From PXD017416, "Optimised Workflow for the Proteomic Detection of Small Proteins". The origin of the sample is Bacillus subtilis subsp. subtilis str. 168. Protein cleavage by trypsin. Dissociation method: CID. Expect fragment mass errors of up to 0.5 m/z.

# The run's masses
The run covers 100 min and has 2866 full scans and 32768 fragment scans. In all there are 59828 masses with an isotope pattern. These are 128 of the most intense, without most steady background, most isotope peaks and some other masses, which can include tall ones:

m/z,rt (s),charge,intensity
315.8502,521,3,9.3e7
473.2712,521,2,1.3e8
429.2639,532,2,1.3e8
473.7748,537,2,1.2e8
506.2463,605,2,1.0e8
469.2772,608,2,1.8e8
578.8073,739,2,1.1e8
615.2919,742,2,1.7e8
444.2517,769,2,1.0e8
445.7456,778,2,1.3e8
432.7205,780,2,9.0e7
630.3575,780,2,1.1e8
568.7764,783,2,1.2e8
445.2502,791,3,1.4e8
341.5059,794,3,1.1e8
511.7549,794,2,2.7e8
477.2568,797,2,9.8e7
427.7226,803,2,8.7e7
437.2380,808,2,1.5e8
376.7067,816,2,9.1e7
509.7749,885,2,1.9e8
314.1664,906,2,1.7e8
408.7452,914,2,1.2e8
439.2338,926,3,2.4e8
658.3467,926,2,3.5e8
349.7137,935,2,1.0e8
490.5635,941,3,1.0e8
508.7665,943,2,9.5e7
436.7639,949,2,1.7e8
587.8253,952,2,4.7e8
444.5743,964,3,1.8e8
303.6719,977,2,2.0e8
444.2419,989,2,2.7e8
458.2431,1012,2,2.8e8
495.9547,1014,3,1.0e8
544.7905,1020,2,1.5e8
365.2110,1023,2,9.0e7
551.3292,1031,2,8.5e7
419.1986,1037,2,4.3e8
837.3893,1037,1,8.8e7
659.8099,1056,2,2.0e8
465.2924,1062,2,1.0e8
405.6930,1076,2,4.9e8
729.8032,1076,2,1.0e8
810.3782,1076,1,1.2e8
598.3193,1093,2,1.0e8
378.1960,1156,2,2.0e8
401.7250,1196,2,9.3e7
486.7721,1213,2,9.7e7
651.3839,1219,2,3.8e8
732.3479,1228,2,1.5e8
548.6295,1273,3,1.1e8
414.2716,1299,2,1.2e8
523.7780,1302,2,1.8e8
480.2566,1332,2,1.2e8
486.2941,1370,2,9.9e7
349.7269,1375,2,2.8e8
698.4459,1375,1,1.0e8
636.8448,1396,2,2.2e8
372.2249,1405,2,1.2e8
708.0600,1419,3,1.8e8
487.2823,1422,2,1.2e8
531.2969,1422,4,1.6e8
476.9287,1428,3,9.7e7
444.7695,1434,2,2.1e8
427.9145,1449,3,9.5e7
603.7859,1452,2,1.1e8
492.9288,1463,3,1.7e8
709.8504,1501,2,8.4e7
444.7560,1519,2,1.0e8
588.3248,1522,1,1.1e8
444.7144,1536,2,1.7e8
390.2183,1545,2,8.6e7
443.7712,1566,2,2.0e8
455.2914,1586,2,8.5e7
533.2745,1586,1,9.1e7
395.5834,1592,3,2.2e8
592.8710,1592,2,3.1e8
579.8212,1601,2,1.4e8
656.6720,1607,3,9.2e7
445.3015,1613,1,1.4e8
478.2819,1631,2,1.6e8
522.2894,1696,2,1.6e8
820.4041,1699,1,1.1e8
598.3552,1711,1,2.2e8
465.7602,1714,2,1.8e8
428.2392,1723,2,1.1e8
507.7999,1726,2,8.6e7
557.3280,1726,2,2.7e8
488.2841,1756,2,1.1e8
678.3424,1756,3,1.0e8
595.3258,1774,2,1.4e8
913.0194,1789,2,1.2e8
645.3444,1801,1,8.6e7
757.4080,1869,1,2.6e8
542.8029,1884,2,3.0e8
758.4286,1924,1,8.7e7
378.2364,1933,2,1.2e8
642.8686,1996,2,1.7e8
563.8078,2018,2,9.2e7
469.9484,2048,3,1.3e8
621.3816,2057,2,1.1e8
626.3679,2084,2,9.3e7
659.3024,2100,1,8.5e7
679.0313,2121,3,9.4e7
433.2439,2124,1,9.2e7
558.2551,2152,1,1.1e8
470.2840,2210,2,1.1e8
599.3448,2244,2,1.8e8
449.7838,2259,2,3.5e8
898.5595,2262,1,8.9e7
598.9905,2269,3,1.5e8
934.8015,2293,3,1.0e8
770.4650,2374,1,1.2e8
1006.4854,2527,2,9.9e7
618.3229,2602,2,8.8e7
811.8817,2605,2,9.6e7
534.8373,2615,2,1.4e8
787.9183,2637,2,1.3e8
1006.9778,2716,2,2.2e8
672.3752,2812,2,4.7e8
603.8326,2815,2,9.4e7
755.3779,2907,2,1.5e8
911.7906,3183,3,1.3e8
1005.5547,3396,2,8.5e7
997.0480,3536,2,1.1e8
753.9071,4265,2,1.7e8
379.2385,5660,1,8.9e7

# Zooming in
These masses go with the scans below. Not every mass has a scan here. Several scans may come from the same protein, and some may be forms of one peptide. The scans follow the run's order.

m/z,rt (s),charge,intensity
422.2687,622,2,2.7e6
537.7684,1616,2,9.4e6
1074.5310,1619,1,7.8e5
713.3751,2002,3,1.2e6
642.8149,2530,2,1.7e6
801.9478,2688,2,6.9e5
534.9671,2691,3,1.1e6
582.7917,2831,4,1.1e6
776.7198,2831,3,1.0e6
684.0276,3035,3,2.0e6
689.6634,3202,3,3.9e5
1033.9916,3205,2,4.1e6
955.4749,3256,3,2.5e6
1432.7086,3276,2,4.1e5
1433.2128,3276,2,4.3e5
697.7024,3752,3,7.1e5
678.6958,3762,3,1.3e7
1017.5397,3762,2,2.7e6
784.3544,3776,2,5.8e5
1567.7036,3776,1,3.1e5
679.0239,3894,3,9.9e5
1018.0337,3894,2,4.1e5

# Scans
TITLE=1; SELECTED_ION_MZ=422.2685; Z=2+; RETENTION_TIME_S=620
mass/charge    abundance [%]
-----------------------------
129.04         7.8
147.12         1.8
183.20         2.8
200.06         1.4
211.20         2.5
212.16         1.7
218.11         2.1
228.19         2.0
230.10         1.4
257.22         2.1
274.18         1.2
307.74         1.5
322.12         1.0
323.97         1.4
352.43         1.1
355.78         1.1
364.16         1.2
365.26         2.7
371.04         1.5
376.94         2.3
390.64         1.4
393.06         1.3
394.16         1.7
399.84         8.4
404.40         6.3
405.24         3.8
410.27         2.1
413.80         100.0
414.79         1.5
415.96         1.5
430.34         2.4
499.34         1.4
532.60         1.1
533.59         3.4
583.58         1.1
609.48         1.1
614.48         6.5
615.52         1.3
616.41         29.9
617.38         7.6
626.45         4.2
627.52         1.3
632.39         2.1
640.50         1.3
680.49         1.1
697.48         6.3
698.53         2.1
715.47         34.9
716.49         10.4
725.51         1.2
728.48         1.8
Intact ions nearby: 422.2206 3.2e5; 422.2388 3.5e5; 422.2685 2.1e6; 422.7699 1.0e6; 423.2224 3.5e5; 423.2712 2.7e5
Identified fragments: 129.04 is y1-H2O, 211.20 is b2-NH3, 218.11 is y2, 257.22 is a3, 430.34 is y4, 616.41 is y6, 617.38 is y6 M+1, 626.45 is b6, 627.52 is b6 M+1, 715.47 is y7, 716.49 is y7 M+1
Candidates, best first:
- KVGELVAK, 99%
Source protein: Large ribosomal subunit protein uL18 (rplR, P46899)

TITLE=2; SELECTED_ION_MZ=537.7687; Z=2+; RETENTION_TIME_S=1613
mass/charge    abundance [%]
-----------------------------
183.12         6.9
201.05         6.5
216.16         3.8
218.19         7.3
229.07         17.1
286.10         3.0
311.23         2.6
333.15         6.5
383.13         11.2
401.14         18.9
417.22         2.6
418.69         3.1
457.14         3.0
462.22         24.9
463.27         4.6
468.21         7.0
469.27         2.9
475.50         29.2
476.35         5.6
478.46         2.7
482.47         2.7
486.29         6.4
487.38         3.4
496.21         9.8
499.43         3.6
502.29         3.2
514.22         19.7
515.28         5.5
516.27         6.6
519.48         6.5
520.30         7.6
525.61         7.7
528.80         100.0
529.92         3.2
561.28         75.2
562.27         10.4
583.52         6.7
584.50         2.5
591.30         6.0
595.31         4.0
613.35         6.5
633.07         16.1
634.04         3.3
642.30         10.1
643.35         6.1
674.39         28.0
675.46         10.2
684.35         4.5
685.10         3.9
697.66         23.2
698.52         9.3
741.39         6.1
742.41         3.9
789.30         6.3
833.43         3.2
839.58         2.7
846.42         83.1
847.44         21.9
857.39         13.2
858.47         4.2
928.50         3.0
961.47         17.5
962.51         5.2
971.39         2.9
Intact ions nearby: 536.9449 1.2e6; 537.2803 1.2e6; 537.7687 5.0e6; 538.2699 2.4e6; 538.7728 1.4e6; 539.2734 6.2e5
Identified fragments: 218.19 is y2, 229.07 is b2, 286.10 is b3, 333.15 is y3, 383.13 is b4-H2O, 401.14 is b4, 462.22 is y4, 463.27 is y4 M+1, 486.29 is a5, 496.21 is b5-H2O, 514.22 is b5, 515.28 is b5 M+1, 528.80 is prec-H2O²⁺, 561.28 is y5, 562.27 is y5 M+1, 595.31 is b6-H2O, 613.35 is b6, 674.39 is y6, 675.46 is y6 M+1, 742.41 is b7, 846.42 is y8, 847.44 is y8 M+1, 857.39 is b8, 858.47 is b8 M+1, 928.50 is b9, 961.47 is y9, 962.51 is y9 M+1
Candidates, best first:
- LDGDIVEDAK, 99%
Source protein: Zinc-dependent sulfurtransferase SufU (sufU, O32163)

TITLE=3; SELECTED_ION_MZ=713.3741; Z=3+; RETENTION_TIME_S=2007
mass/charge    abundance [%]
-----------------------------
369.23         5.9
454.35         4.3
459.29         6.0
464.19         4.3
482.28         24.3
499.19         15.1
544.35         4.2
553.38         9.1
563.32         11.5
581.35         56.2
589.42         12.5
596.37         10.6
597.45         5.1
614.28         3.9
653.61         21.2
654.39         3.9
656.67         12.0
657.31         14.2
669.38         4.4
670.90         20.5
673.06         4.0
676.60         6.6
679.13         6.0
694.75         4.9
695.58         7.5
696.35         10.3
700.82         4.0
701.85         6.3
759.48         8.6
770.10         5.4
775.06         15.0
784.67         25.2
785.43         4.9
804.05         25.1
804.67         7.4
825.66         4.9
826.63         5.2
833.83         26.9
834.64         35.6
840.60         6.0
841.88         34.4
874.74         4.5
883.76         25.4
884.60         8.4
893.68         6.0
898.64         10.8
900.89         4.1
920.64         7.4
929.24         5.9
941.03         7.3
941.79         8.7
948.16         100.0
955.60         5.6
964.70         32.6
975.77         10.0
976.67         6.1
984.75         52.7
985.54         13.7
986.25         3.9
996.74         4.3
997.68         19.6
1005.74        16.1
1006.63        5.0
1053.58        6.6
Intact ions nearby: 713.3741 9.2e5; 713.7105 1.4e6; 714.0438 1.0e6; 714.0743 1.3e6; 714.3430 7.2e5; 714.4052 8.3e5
Identified fragments: 459.29 is y4, 553.38 is b6-H2O, 589.42 is y15³⁺, 596.37 is y5, 597.45 is y5 M+1, 653.61 is y11²⁺, 759.48 is y6, 784.67 is y13²⁺, 833.83 is y14²⁺, 840.60 is b15²⁺, 883.76 is y15²⁺, 941.03 is y16²⁺, 984.75 is y17²⁺, 996.74 is b18²⁺
Candidates, best first:
- GISDVVFDRGGYLYHGRVK, 99%
Source protein: Large ribosomal subunit protein uL18 (rplR, P46899)

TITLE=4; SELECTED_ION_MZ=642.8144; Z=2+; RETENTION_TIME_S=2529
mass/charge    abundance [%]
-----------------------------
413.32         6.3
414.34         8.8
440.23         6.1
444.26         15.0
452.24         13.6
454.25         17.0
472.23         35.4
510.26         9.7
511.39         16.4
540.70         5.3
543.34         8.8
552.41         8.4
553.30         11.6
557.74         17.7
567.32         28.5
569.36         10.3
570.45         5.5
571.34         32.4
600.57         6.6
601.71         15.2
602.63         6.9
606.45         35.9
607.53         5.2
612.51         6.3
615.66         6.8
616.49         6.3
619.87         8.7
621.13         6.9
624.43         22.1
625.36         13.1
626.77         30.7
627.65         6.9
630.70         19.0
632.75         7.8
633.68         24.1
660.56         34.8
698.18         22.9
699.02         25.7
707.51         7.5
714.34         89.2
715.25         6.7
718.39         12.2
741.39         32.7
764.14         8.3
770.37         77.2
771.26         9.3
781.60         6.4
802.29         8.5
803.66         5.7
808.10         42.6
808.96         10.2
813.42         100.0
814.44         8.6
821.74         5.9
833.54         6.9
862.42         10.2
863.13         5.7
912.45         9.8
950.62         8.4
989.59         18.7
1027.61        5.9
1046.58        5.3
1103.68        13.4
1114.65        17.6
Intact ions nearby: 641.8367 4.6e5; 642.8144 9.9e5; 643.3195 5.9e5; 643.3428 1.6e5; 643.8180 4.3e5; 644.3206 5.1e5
Identified fragments: 444.26 is a5, 452.24 is y4, 454.25 is b5-H2O, 472.23 is b5, 543.34 is a6 or b11-H2O²⁺, 552.41 is b11²⁺, 553.30 is b6-H2O, 557.74 is y10²⁺, 567.32 is y5, 571.34 is b6, 714.34 is y6, 715.25 is y6 M+1, 718.39 is b7, 813.42 is y7, 814.44 is y7 M+1, 833.54 is b8, 912.45 is y8, 989.59 is b9, 1027.61 is y9, 1046.58 is b10, 1103.68 is b11, 1114.65 is y10
Candidates, best first:
- GISDVVFDRGGY, 99%
Source protein: Large ribosomal subunit protein uL18 (rplR, P46899)

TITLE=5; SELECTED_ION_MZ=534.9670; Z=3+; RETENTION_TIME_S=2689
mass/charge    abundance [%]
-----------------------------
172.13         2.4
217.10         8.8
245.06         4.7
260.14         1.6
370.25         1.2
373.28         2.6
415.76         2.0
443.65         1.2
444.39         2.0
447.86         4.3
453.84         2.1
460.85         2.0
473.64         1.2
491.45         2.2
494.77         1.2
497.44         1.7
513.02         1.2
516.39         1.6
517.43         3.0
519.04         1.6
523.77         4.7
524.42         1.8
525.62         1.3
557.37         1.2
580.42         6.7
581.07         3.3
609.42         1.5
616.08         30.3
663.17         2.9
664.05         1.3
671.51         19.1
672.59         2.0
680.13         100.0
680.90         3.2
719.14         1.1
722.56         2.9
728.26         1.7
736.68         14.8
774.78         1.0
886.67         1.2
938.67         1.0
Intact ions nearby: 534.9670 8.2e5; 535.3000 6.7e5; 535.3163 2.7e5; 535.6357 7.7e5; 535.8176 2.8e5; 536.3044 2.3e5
Identified fragments: 217.10 is a2, 245.06 is b2, 373.28 is b3, 415.76 is y7²⁺, 453.84 is y12³⁺, 491.45 is y13³⁺, 523.77 is y9²⁺, 580.42 is y10²⁺, 616.08 is y11²⁺, 680.13 is y12²⁺, 736.68 is y13²⁺
Candidates, best first:
- MIQAITDALRTELK, 99%
Source protein: Pyruvate dehydrogenase E1 component subunit beta (pdhB, P21882)

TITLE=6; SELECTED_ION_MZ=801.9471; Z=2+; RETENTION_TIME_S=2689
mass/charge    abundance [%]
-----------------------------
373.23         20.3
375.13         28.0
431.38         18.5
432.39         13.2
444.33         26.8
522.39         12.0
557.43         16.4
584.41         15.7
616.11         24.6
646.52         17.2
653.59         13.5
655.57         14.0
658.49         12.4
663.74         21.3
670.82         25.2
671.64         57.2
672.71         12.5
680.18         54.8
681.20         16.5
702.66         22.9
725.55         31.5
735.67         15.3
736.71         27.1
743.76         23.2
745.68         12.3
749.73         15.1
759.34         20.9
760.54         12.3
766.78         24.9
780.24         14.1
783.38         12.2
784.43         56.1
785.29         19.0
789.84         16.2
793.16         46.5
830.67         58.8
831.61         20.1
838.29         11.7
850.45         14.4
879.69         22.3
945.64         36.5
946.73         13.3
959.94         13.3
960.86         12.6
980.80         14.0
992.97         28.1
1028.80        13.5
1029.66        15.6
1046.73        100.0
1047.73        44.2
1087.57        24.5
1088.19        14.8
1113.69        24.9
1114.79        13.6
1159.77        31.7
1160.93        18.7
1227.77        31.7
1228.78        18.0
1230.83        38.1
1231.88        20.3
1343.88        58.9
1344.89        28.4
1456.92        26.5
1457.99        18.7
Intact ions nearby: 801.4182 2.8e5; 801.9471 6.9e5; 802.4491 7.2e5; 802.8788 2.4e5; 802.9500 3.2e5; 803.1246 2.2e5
The same neutral mass as scan 5, at another charge and at about the same time. Shared peaks include scan 5's b3, y11²⁺, y12²⁺ and y13²⁺.
Identified fragments: 373.23 is b3, 444.33 is b4, 557.43 is b5, 616.11 is y11²⁺, 646.52 is y5, 658.49 is b6, 680.18 is y12²⁺, 736.71 is y13²⁺, 793.16 is prec-H2O²⁺, 830.67 is y7, 831.61 is y7 M+1, 945.64 is y8, 946.73 is y8 M+1, 1029.66 is y9-NH3, 1046.73 is y9, 1047.73 is y9 M+1, 1113.69 is b10, 1114.79 is b10 M+1, 1159.77 is y10, 1160.93 is y10 M+1, 1230.83 is y11, 1231.88 is y11 M+1, 1343.88 is b12, 1344.89 is b12 M+1, 1456.92 is b13, 1457.99 is b13 M+1
Candidates, best first:
- MIQAITDALRTELK, 99%
Source protein: Pyruvate dehydrogenase E1 component subunit beta (pdhB, P21882)

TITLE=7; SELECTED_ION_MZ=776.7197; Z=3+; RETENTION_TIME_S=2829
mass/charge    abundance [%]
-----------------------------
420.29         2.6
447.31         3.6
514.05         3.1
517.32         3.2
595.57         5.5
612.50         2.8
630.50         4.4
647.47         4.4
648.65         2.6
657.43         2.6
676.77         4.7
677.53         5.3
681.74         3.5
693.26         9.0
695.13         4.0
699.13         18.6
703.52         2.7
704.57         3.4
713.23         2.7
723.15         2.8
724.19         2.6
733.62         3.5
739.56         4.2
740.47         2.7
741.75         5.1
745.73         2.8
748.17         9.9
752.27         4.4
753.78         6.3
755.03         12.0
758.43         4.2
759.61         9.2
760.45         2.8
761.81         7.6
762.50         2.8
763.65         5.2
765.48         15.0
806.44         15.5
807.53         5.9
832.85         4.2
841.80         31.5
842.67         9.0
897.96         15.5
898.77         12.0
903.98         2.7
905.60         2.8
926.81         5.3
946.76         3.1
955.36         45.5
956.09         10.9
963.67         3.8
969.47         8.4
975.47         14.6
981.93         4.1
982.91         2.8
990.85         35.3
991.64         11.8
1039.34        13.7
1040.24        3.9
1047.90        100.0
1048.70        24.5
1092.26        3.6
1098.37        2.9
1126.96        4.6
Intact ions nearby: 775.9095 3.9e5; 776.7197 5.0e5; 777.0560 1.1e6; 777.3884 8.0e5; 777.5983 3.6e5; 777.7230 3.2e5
Identified fragments: 420.29 is b4, 447.31 is y3, 693.26 is y5, 699.13 is y17³⁺, 733.62 is y11²⁺, 806.44 is y6, 807.53 is y6 M+1, 841.80 is y13²⁺, 897.96 is y14²⁺, 905.60 is y7, 955.36 is y15²⁺, 990.85 is y16²⁺, 1047.90 is y17²⁺
Candidates, best first:
- SFNANLDTLYRQVIMDHYK, 99%
Source protein: Zinc-dependent sulfurtransferase SufU (sufU, O32163)

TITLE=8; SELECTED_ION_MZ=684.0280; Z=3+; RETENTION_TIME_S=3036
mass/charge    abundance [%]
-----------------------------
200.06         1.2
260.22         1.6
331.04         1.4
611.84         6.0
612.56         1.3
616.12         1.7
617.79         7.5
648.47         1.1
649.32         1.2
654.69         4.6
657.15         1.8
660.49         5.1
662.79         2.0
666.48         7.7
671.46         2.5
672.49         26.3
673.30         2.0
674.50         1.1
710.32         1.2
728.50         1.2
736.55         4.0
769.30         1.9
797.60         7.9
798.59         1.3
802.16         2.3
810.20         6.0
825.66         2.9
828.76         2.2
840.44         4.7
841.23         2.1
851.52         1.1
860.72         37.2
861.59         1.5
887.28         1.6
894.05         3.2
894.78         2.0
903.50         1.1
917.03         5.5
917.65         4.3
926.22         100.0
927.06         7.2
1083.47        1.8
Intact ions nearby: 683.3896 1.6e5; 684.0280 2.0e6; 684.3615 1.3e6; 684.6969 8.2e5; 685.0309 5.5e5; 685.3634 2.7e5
Identified fragments: 617.79 is y16³⁺, 660.49 is y17³⁺, 736.55 is y13²⁺, 810.20 is y14²⁺, 860.72 is y15²⁺, 917.03 is y16-H2O²⁺, 926.22 is y16²⁺
Candidates, best first:
- AQMTM[+15.9949]IQAITDALRTELK, 90%
Source protein: Pyruvate dehydrogenase E1 component subunit beta (pdhB, P21882)

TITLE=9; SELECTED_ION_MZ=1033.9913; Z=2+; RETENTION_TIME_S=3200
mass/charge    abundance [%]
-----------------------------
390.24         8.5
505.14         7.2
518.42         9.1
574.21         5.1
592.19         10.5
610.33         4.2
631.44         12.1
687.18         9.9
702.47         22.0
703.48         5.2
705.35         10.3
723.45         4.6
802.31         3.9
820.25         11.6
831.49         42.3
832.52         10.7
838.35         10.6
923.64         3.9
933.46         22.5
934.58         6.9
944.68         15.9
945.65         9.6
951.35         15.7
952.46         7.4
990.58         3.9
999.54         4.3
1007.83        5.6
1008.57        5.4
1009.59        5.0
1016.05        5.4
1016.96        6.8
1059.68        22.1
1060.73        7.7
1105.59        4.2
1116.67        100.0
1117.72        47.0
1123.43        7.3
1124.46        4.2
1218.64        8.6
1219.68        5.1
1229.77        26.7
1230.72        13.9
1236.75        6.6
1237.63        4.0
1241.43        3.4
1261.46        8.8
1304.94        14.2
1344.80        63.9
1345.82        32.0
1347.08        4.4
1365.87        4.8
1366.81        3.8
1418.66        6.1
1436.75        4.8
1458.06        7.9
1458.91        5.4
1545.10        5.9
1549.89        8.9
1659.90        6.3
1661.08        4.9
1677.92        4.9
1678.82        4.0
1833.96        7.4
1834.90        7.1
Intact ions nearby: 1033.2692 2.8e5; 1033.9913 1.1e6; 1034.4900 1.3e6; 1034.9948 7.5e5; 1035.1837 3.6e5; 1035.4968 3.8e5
Identified fragments: 390.24 is b3-H2O or y4, 505.14 is b4-H2O, 518.42 is y5, 592.19 is b5-H2O, 610.33 is b5, 631.44 is y6, 702.47 is y7, 703.48 is y7 M+1, 705.35 is b6-H2O, 723.45 is b6, 820.25 is b7-H2O, 831.49 is y8, 832.52 is y8 M+1, 838.35 is b7, 933.46 is b8-H2O, 934.58 is b8-H2O M+1, 944.68 is y9, 945.65 is y9 M+1, 951.35 is b8, 952.46 is b8 M+1, 990.58 is b9-H2O, 1008.57 is b9, 1059.68 is y10, 1060.73 is y10 M+1, 1105.59 is b10-H2O, 1116.67 is y11, 1117.72 is y11 M+1, 1123.43 is b10, 1124.46 is b10 M+1, 1218.64 is b11-H2O, 1219.68 is b11-H2O M+1, 1229.77 is y12, 1230.72 is y12 M+1, 1236.75 is b11, 1237.63 is b11 M+1, 1344.80 is y13, 1345.82 is y13 M+1, 1418.66 is b13-H2O, 1436.75 is b13, 1549.89 is b14, 1677.92 is b15, 1678.82 is b15 M+1, 1833.96 is b17, 1834.90 is b17 M+1
Candidates, best first:
- EYDDSIDLGDIEALQGVSK, 99%
Source protein: Zinc-dependent sulfurtransferase SufU (sufU, O32163)

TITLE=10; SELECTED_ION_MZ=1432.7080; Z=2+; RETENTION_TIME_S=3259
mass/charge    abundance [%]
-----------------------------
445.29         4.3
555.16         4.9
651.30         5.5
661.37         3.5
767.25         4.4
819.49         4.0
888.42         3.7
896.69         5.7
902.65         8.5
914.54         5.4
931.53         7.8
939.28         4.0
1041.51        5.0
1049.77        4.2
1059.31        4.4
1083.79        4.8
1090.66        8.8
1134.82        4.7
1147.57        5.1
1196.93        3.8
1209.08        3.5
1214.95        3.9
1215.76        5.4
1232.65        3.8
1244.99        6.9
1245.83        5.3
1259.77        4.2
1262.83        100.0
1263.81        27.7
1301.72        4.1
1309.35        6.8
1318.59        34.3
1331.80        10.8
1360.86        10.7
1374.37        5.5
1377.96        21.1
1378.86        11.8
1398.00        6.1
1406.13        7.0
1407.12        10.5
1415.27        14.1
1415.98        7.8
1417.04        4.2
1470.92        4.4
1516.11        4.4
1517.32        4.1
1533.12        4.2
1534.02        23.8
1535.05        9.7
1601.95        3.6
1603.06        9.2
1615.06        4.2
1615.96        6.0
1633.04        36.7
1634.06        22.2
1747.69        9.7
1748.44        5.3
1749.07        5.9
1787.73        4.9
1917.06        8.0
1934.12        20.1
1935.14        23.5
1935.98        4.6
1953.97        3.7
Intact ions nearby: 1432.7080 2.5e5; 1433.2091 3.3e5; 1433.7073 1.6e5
Identified fragments: 555.16 is b5-NH3, 902.65 is y8, 914.54 is b8-NH3, 931.53 is b8, 939.28 is y18²⁺, 1049.77 is y9, 1090.66 is y21²⁺, 1196.93 is y23²⁺, 1215.76 is b11-NH3, 1232.65 is b11, 1262.83 is y12, 1263.81 is y12 M+1, 1318.59 is y25²⁺, 1331.80 is b12, 1360.86 is y13-NH3 or a13, 1377.96 is y13, 1378.86 is y13 M+1, 1470.92 is b14-NH3, 1534.02 is y15, 1535.05 is y15 M+1, 1603.06 is b15, 1615.06 is y16-H2O, 1615.96 is y16-NH3, 1633.04 is y16, 1634.06 is y16 M+1, 1917.06 is y19-NH3, 1934.12 is y19, 1935.14 is y19 M+1
Candidates, best first:
- NDENVLVFGEDVGVN[+0.9840]GGVFRATEGLQK, 95%
Source protein: Pyruvate dehydrogenase E1 component subunit beta (pdhB, P21882)

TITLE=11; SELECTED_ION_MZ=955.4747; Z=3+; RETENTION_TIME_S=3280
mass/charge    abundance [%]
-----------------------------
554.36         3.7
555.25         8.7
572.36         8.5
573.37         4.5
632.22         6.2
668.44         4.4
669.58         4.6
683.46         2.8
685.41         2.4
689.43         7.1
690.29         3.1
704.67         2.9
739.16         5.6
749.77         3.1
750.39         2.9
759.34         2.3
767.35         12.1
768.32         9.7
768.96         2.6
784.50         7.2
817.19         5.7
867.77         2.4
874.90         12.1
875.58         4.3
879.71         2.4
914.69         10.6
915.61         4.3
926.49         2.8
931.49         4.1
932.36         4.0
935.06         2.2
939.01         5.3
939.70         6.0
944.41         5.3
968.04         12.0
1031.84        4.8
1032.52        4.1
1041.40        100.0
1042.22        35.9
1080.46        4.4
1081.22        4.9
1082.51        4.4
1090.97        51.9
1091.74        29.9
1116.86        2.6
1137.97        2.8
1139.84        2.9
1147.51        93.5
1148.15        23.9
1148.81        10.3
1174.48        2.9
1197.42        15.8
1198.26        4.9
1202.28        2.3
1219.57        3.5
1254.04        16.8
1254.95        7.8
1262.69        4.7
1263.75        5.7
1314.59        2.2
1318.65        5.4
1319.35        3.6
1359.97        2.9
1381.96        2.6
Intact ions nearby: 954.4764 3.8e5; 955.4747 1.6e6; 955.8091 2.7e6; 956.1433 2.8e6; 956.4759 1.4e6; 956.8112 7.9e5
Same neutral mass as scan 10, in a different charge state and at about the same time. The peaks in common include scan 10's b8, y12 and y21²⁺.
Identified fragments: 554.36 is b5-H2O, 555.25 is b5-NH3, 572.36 is b5, 668.44 is b6-NH3, 685.41 is b6, 689.43 is y13²⁺, 739.16 is y14²⁺, 767.35 is y15²⁺ or b7-NH3, 784.50 is b7, 817.19 is y16²⁺, 874.90 is y17²⁺, 914.69 is b8-NH3, 915.61 is b8-NH3 M+1, 931.49 is b8, 1041.40 is y20²⁺, 1090.97 is y21²⁺, 1147.51 is y22²⁺, 1148.81 is y10, 1254.04 is y24²⁺, 1262.69 is y12
Candidates, best first:
- NDENVLVFGEDVGVN[+0.9840]GGVFRATEGLQK, 85%
- NDENVLVFGEDVGVNGGVFRATEGLQ[+0.9840]K, 10%
Source protein: Pyruvate dehydrogenase E1 component subunit beta (pdhB, P21882)

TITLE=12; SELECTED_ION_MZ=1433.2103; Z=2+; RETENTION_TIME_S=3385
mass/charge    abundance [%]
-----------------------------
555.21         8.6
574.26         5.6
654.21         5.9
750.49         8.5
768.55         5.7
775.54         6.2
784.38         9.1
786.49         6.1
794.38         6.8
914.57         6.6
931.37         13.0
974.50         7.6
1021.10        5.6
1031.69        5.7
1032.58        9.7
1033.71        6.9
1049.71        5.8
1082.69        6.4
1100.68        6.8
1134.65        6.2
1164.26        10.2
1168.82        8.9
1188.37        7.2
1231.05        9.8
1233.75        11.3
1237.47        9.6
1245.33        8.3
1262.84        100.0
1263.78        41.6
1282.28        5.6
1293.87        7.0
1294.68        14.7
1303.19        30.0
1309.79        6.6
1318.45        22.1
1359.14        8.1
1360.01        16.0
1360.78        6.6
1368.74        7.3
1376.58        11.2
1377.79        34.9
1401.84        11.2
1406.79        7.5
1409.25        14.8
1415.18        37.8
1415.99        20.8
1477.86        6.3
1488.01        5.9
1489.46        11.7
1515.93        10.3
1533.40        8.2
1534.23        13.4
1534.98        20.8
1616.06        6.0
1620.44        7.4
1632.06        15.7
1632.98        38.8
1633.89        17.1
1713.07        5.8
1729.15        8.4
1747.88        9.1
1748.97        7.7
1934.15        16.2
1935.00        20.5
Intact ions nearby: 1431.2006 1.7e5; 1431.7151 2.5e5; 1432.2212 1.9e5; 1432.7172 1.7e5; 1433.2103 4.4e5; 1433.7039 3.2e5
Identified fragments: 555.21 is b5-NH3, 574.26 is y5, 784.38 is b7, 914.57 is b8-NH3, 931.37 is b8, 1031.69 is y9-H2O, 1049.71 is y9, 1100.68 is b10-NH3, 1262.84 is y12, 1263.78 is y12 M+1, 1318.45 is y25²⁺, 1360.01 is b26²⁺ or y13-H2O, 1377.79 is y13, 1488.01 is b14, 1515.93 is y15-H2O, 1616.06 is y16-NH3, 1632.98 is y16, 1633.89 is y16 M+1, 1747.88 is y17, 1748.97 is y17 M+1, 1934.15 is y19, 1935.00 is y19 M+1
Candidates, best first:
- NDENVLVFGEDVGVN[+0.9840]GGVFRATEGLQK selected as M+1, 85%
Source protein: Pyruvate dehydrogenase E1 component subunit beta (pdhB, P21882)

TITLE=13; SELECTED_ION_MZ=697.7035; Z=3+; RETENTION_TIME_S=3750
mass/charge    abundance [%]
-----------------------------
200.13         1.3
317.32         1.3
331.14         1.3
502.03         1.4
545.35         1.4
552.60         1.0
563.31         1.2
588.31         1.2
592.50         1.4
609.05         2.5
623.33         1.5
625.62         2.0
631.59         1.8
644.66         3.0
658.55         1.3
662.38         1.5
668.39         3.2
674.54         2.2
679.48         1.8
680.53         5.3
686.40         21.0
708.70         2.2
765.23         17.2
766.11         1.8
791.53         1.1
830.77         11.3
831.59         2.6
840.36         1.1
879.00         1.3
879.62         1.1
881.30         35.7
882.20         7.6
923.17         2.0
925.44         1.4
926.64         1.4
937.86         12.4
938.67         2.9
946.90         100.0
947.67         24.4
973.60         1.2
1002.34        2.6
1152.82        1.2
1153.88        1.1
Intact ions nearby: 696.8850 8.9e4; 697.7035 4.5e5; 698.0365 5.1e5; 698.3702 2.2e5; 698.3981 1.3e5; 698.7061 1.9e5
Identified fragments: 609.05 is y10²⁺, 644.66 is y11²⁺, 708.70 is y12²⁺, 765.23 is y13²⁺, 830.77 is y14²⁺, 881.30 is y15²⁺, 937.86 is y16-H2O²⁺ or y16-NH3²⁺, 946.90 is y16²⁺
Candidates, best first:
- AQMTMIQAITDALRTE[+57.0215]LK, 40%
- AQMTMIQAITD[+57.0215]ALRTELK, 25%
- AQMTMIQAITDALRTELK[+57.0215], 5%
Source protein: Pyruvate dehydrogenase E1 component subunit beta (pdhB, P21882), if the peptide is right

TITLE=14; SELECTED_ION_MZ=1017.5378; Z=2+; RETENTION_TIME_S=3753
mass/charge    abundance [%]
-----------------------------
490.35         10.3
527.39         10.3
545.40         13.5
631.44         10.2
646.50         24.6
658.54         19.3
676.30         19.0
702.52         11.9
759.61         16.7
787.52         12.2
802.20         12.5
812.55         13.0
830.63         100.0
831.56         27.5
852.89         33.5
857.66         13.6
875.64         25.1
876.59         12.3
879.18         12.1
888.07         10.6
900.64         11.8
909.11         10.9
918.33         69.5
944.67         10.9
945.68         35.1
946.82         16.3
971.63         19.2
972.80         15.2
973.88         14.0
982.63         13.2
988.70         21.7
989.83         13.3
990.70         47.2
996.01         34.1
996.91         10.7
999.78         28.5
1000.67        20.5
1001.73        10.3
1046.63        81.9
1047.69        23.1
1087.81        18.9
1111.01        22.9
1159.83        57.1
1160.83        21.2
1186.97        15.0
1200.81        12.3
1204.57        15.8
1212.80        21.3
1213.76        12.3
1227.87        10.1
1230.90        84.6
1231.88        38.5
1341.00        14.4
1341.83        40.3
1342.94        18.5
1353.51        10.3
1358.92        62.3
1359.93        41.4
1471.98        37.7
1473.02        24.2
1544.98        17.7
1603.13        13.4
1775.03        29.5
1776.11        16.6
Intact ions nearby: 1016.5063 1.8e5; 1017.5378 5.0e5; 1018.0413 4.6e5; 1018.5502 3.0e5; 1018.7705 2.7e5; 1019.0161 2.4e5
Relative to scan 8, the neutral mass is about 16.00 Da lighter. Shifted by that mass, divided by the ion's charge: scan 8's y14²⁺ to 802.20, y15²⁺ to 852.89, y16²⁺ to 918.33.
Identified fragments: 490.35 is y4, 545.40 is b5-H2O, 646.50 is y5, 658.54 is b6-H2O, 759.61 is y6, 787.52 is b7-NH3, 802.20 is y14²⁺, 812.55 is y7-H2O, 830.63 is y7, 831.56 is y7 M+1, 852.89 is y15²⁺, 875.64 is b8, 876.59 is b8 M+1, 888.07 is b16²⁺, 918.33 is y16²⁺, 944.67 is b17²⁺, 945.68 is y8, 946.82 is y8 M+1, 971.63 is b9-NH3, 972.80 is b9-NH3 M+1, 988.70 is b9, 989.83 is b9 M+1, 1046.63 is y9, 1047.69 is y9 M+1, 1159.83 is y10, 1160.83 is y10 M+1, 1204.57 is b11, 1212.80 is y11-H2O, 1213.76 is y11-H2O M+1, 1230.90 is y11, 1231.88 is y11 M+1, 1341.83 is y12-NH3, 1342.94 is y12-NH3 M+1, 1358.92 is y12, 1359.93 is y12 M+1, 1471.98 is y13, 1473.02 is y13 M+1, 1544.98 is b14, 1603.13 is y14, 1775.03 is b16, 1776.11 is b16 M+1
Candidates, best first:
- AQMTMIQAITDALRTELK, 99%
Source protein: Pyruvate dehydrogenase E1 component subunit beta (pdhB, P21882)

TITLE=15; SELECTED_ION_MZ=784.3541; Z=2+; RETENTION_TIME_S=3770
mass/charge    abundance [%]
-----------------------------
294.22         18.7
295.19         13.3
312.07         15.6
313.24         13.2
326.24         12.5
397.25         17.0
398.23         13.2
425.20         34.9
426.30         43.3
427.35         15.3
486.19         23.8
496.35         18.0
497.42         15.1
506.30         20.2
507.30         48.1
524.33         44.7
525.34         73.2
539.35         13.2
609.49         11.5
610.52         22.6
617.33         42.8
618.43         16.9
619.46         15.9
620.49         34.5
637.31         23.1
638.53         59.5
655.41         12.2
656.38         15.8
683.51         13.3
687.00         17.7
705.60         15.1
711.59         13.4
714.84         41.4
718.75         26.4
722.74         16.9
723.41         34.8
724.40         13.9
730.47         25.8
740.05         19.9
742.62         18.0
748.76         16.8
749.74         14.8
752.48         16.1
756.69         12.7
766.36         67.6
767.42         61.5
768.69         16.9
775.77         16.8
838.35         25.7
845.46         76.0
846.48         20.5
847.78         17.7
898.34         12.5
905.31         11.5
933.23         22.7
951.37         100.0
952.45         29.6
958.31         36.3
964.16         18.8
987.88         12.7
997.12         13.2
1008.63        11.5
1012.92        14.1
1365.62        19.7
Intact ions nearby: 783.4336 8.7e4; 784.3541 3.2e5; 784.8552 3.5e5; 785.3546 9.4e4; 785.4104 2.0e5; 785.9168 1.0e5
Compared with scan 9, this peptide measures about 499.27 Da lighter. Shared peaks include that scan's b6, b7 and b8. Shifted by that mass: scan 9's y11 to 617.33 (y6 here), y12 to 730.47 (y7 here), y13 to 845.46 (y8 here).
Identified fragments: 617.33 is y6, 618.43 is y6 M+1, 723.41 is b6, 724.40 is b6 M+1, 730.47 is y7, 838.35 is b7, 845.46 is y8, 846.48 is y8 M+1, 951.37 is b8, 952.45 is b8 M+1, 1365.62 is b12
Candidates, best first:
- EYDDSIDLGDIEAL, 90%
Source protein: Zinc-dependent sulfurtransferase SufU (sufU, O32163)

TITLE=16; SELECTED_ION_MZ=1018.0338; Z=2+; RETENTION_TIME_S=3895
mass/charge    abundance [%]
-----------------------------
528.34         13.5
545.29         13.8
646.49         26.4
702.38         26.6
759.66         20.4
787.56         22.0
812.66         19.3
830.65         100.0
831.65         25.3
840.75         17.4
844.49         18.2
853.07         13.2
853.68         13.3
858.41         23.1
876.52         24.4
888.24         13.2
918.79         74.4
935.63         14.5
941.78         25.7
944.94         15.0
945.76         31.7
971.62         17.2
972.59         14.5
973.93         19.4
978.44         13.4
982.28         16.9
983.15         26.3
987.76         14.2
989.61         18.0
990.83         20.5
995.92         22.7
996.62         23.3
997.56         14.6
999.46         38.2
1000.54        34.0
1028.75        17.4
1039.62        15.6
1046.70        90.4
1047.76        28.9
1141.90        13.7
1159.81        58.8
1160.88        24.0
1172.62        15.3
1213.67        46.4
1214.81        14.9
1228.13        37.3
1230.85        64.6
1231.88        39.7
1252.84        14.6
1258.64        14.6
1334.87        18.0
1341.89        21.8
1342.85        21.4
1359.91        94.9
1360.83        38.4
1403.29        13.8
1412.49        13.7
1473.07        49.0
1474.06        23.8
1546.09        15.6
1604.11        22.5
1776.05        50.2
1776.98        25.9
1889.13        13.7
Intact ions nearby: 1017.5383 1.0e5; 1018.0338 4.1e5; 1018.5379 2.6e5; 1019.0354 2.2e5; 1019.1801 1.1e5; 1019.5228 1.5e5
Compared with scan 14, this peptide measures about 0.99 Da heavier. Shared peaks include that scan's y6, y7, y8, y9, y10, y11, y15²⁺ and y16²⁺.
Identified fragments: 545.29 is b5-H2O, 646.49 is y5, 759.66 is y6, 787.56 is b7-H2O, 812.66 is y7-H2O, 830.65 is y7, 831.65 is y7 M+1, 853.07 is y15²⁺, 876.52 is b8, 918.79 is y16²⁺, 945.76 is y8, 971.62 is b9-H2O, 989.61 is b9, 1028.75 is y9-H2O, 1046.70 is y9, 1047.76 is y9 M+1, 1159.81 is y10, 1160.88 is y10 M+1, 1230.85 is y11, 1231.88 is y11 M+1, 1258.64 is b12-H2O, 1341.89 is y12-H2O, 1359.91 is y12, 1360.83 is y12 M+1, 1473.07 is y13, 1474.06 is y13 M+1, 1604.11 is y14, 1776.05 is b16, 1776.98 is b16 M+1, 1889.13 is b17
Candidates, best first:
- AQMTMIQ[+0.9840]AITDALRTELK, 95%
Source protein: Pyruvate dehydrogenase E1 component subunit beta (pdhB, P21882)

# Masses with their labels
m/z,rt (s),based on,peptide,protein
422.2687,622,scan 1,KVGELVAK,rplR
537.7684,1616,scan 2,LDGDIVEDAK,sufU
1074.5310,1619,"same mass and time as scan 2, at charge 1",LDGDIVEDAK,sufU
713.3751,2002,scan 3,GISDVVFDRGGYLYHGRVK,rplR
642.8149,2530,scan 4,GISDVVFDRGGY,rplR
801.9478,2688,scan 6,MIQAITDALRTELK,pdhB
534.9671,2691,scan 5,MIQAITDALRTELK,pdhB
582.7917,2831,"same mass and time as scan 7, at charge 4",SFNANLDTLYRQVIMDHYK,sufU
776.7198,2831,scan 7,SFNANLDTLYRQVIMDHYK,sufU
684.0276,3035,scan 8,AQMTM[+15.9949]IQAITDALRTELK,pdhB
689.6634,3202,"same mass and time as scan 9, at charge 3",EYDDSIDLGDIEALQGVSK,sufU
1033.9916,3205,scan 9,EYDDSIDLGDIEALQGVSK,sufU
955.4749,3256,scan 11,NDENVLVFGEDVGVN[+0.9840]GGVFRATEGLQK (site uncertain),pdhB
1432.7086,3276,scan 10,NDENVLVFGEDVGVN[+0.9840]GGVFRATEGLQK,pdhB
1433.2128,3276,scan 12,NDENVLVFGEDVGVN[+0.9840]GGVFRATEGLQK selected as M+1,pdhB
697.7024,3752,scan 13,AQMTMIQAITDALRTE[+57.0215]LK (only a guess),"pdhB, if the peptide is right"
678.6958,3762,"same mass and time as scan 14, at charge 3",AQMTMIQAITDALRTELK,pdhB
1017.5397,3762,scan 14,AQMTMIQAITDALRTELK,pdhB
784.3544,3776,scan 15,EYDDSIDLGDIEAL,sufU
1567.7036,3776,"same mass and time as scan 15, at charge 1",EYDDSIDLGDIEAL,sufU
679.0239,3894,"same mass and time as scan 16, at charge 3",AQMTMIQ[+0.9840]AITDALRTELK,pdhB
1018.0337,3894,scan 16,AQMTMIQ[+0.9840]AITDALRTELK,pdhB

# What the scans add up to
- Scans 1, 3 and 4: 3 peptides of Large ribosomal subunit protein uL18 (rplR, P46899). These scans cover residues 76-83 and 89-107 of its 120 residues.
- Scans 2, 7, 9 and 15: 4 peptides of Zinc-dependent sulfurtransferase SufU (sufU, O32163). These scans cover residues 2-20, 51-60 and 103-121 of its 147 residues.
- Scans 5, 6, 8, 10, 11, 12, 14 and 16: 3 peptides of Pyruvate dehydrogenase E1 component subunit beta (pdhB, P21882). These scans cover residues 2-46 of its 325 residues. Scan 13 may belong here too.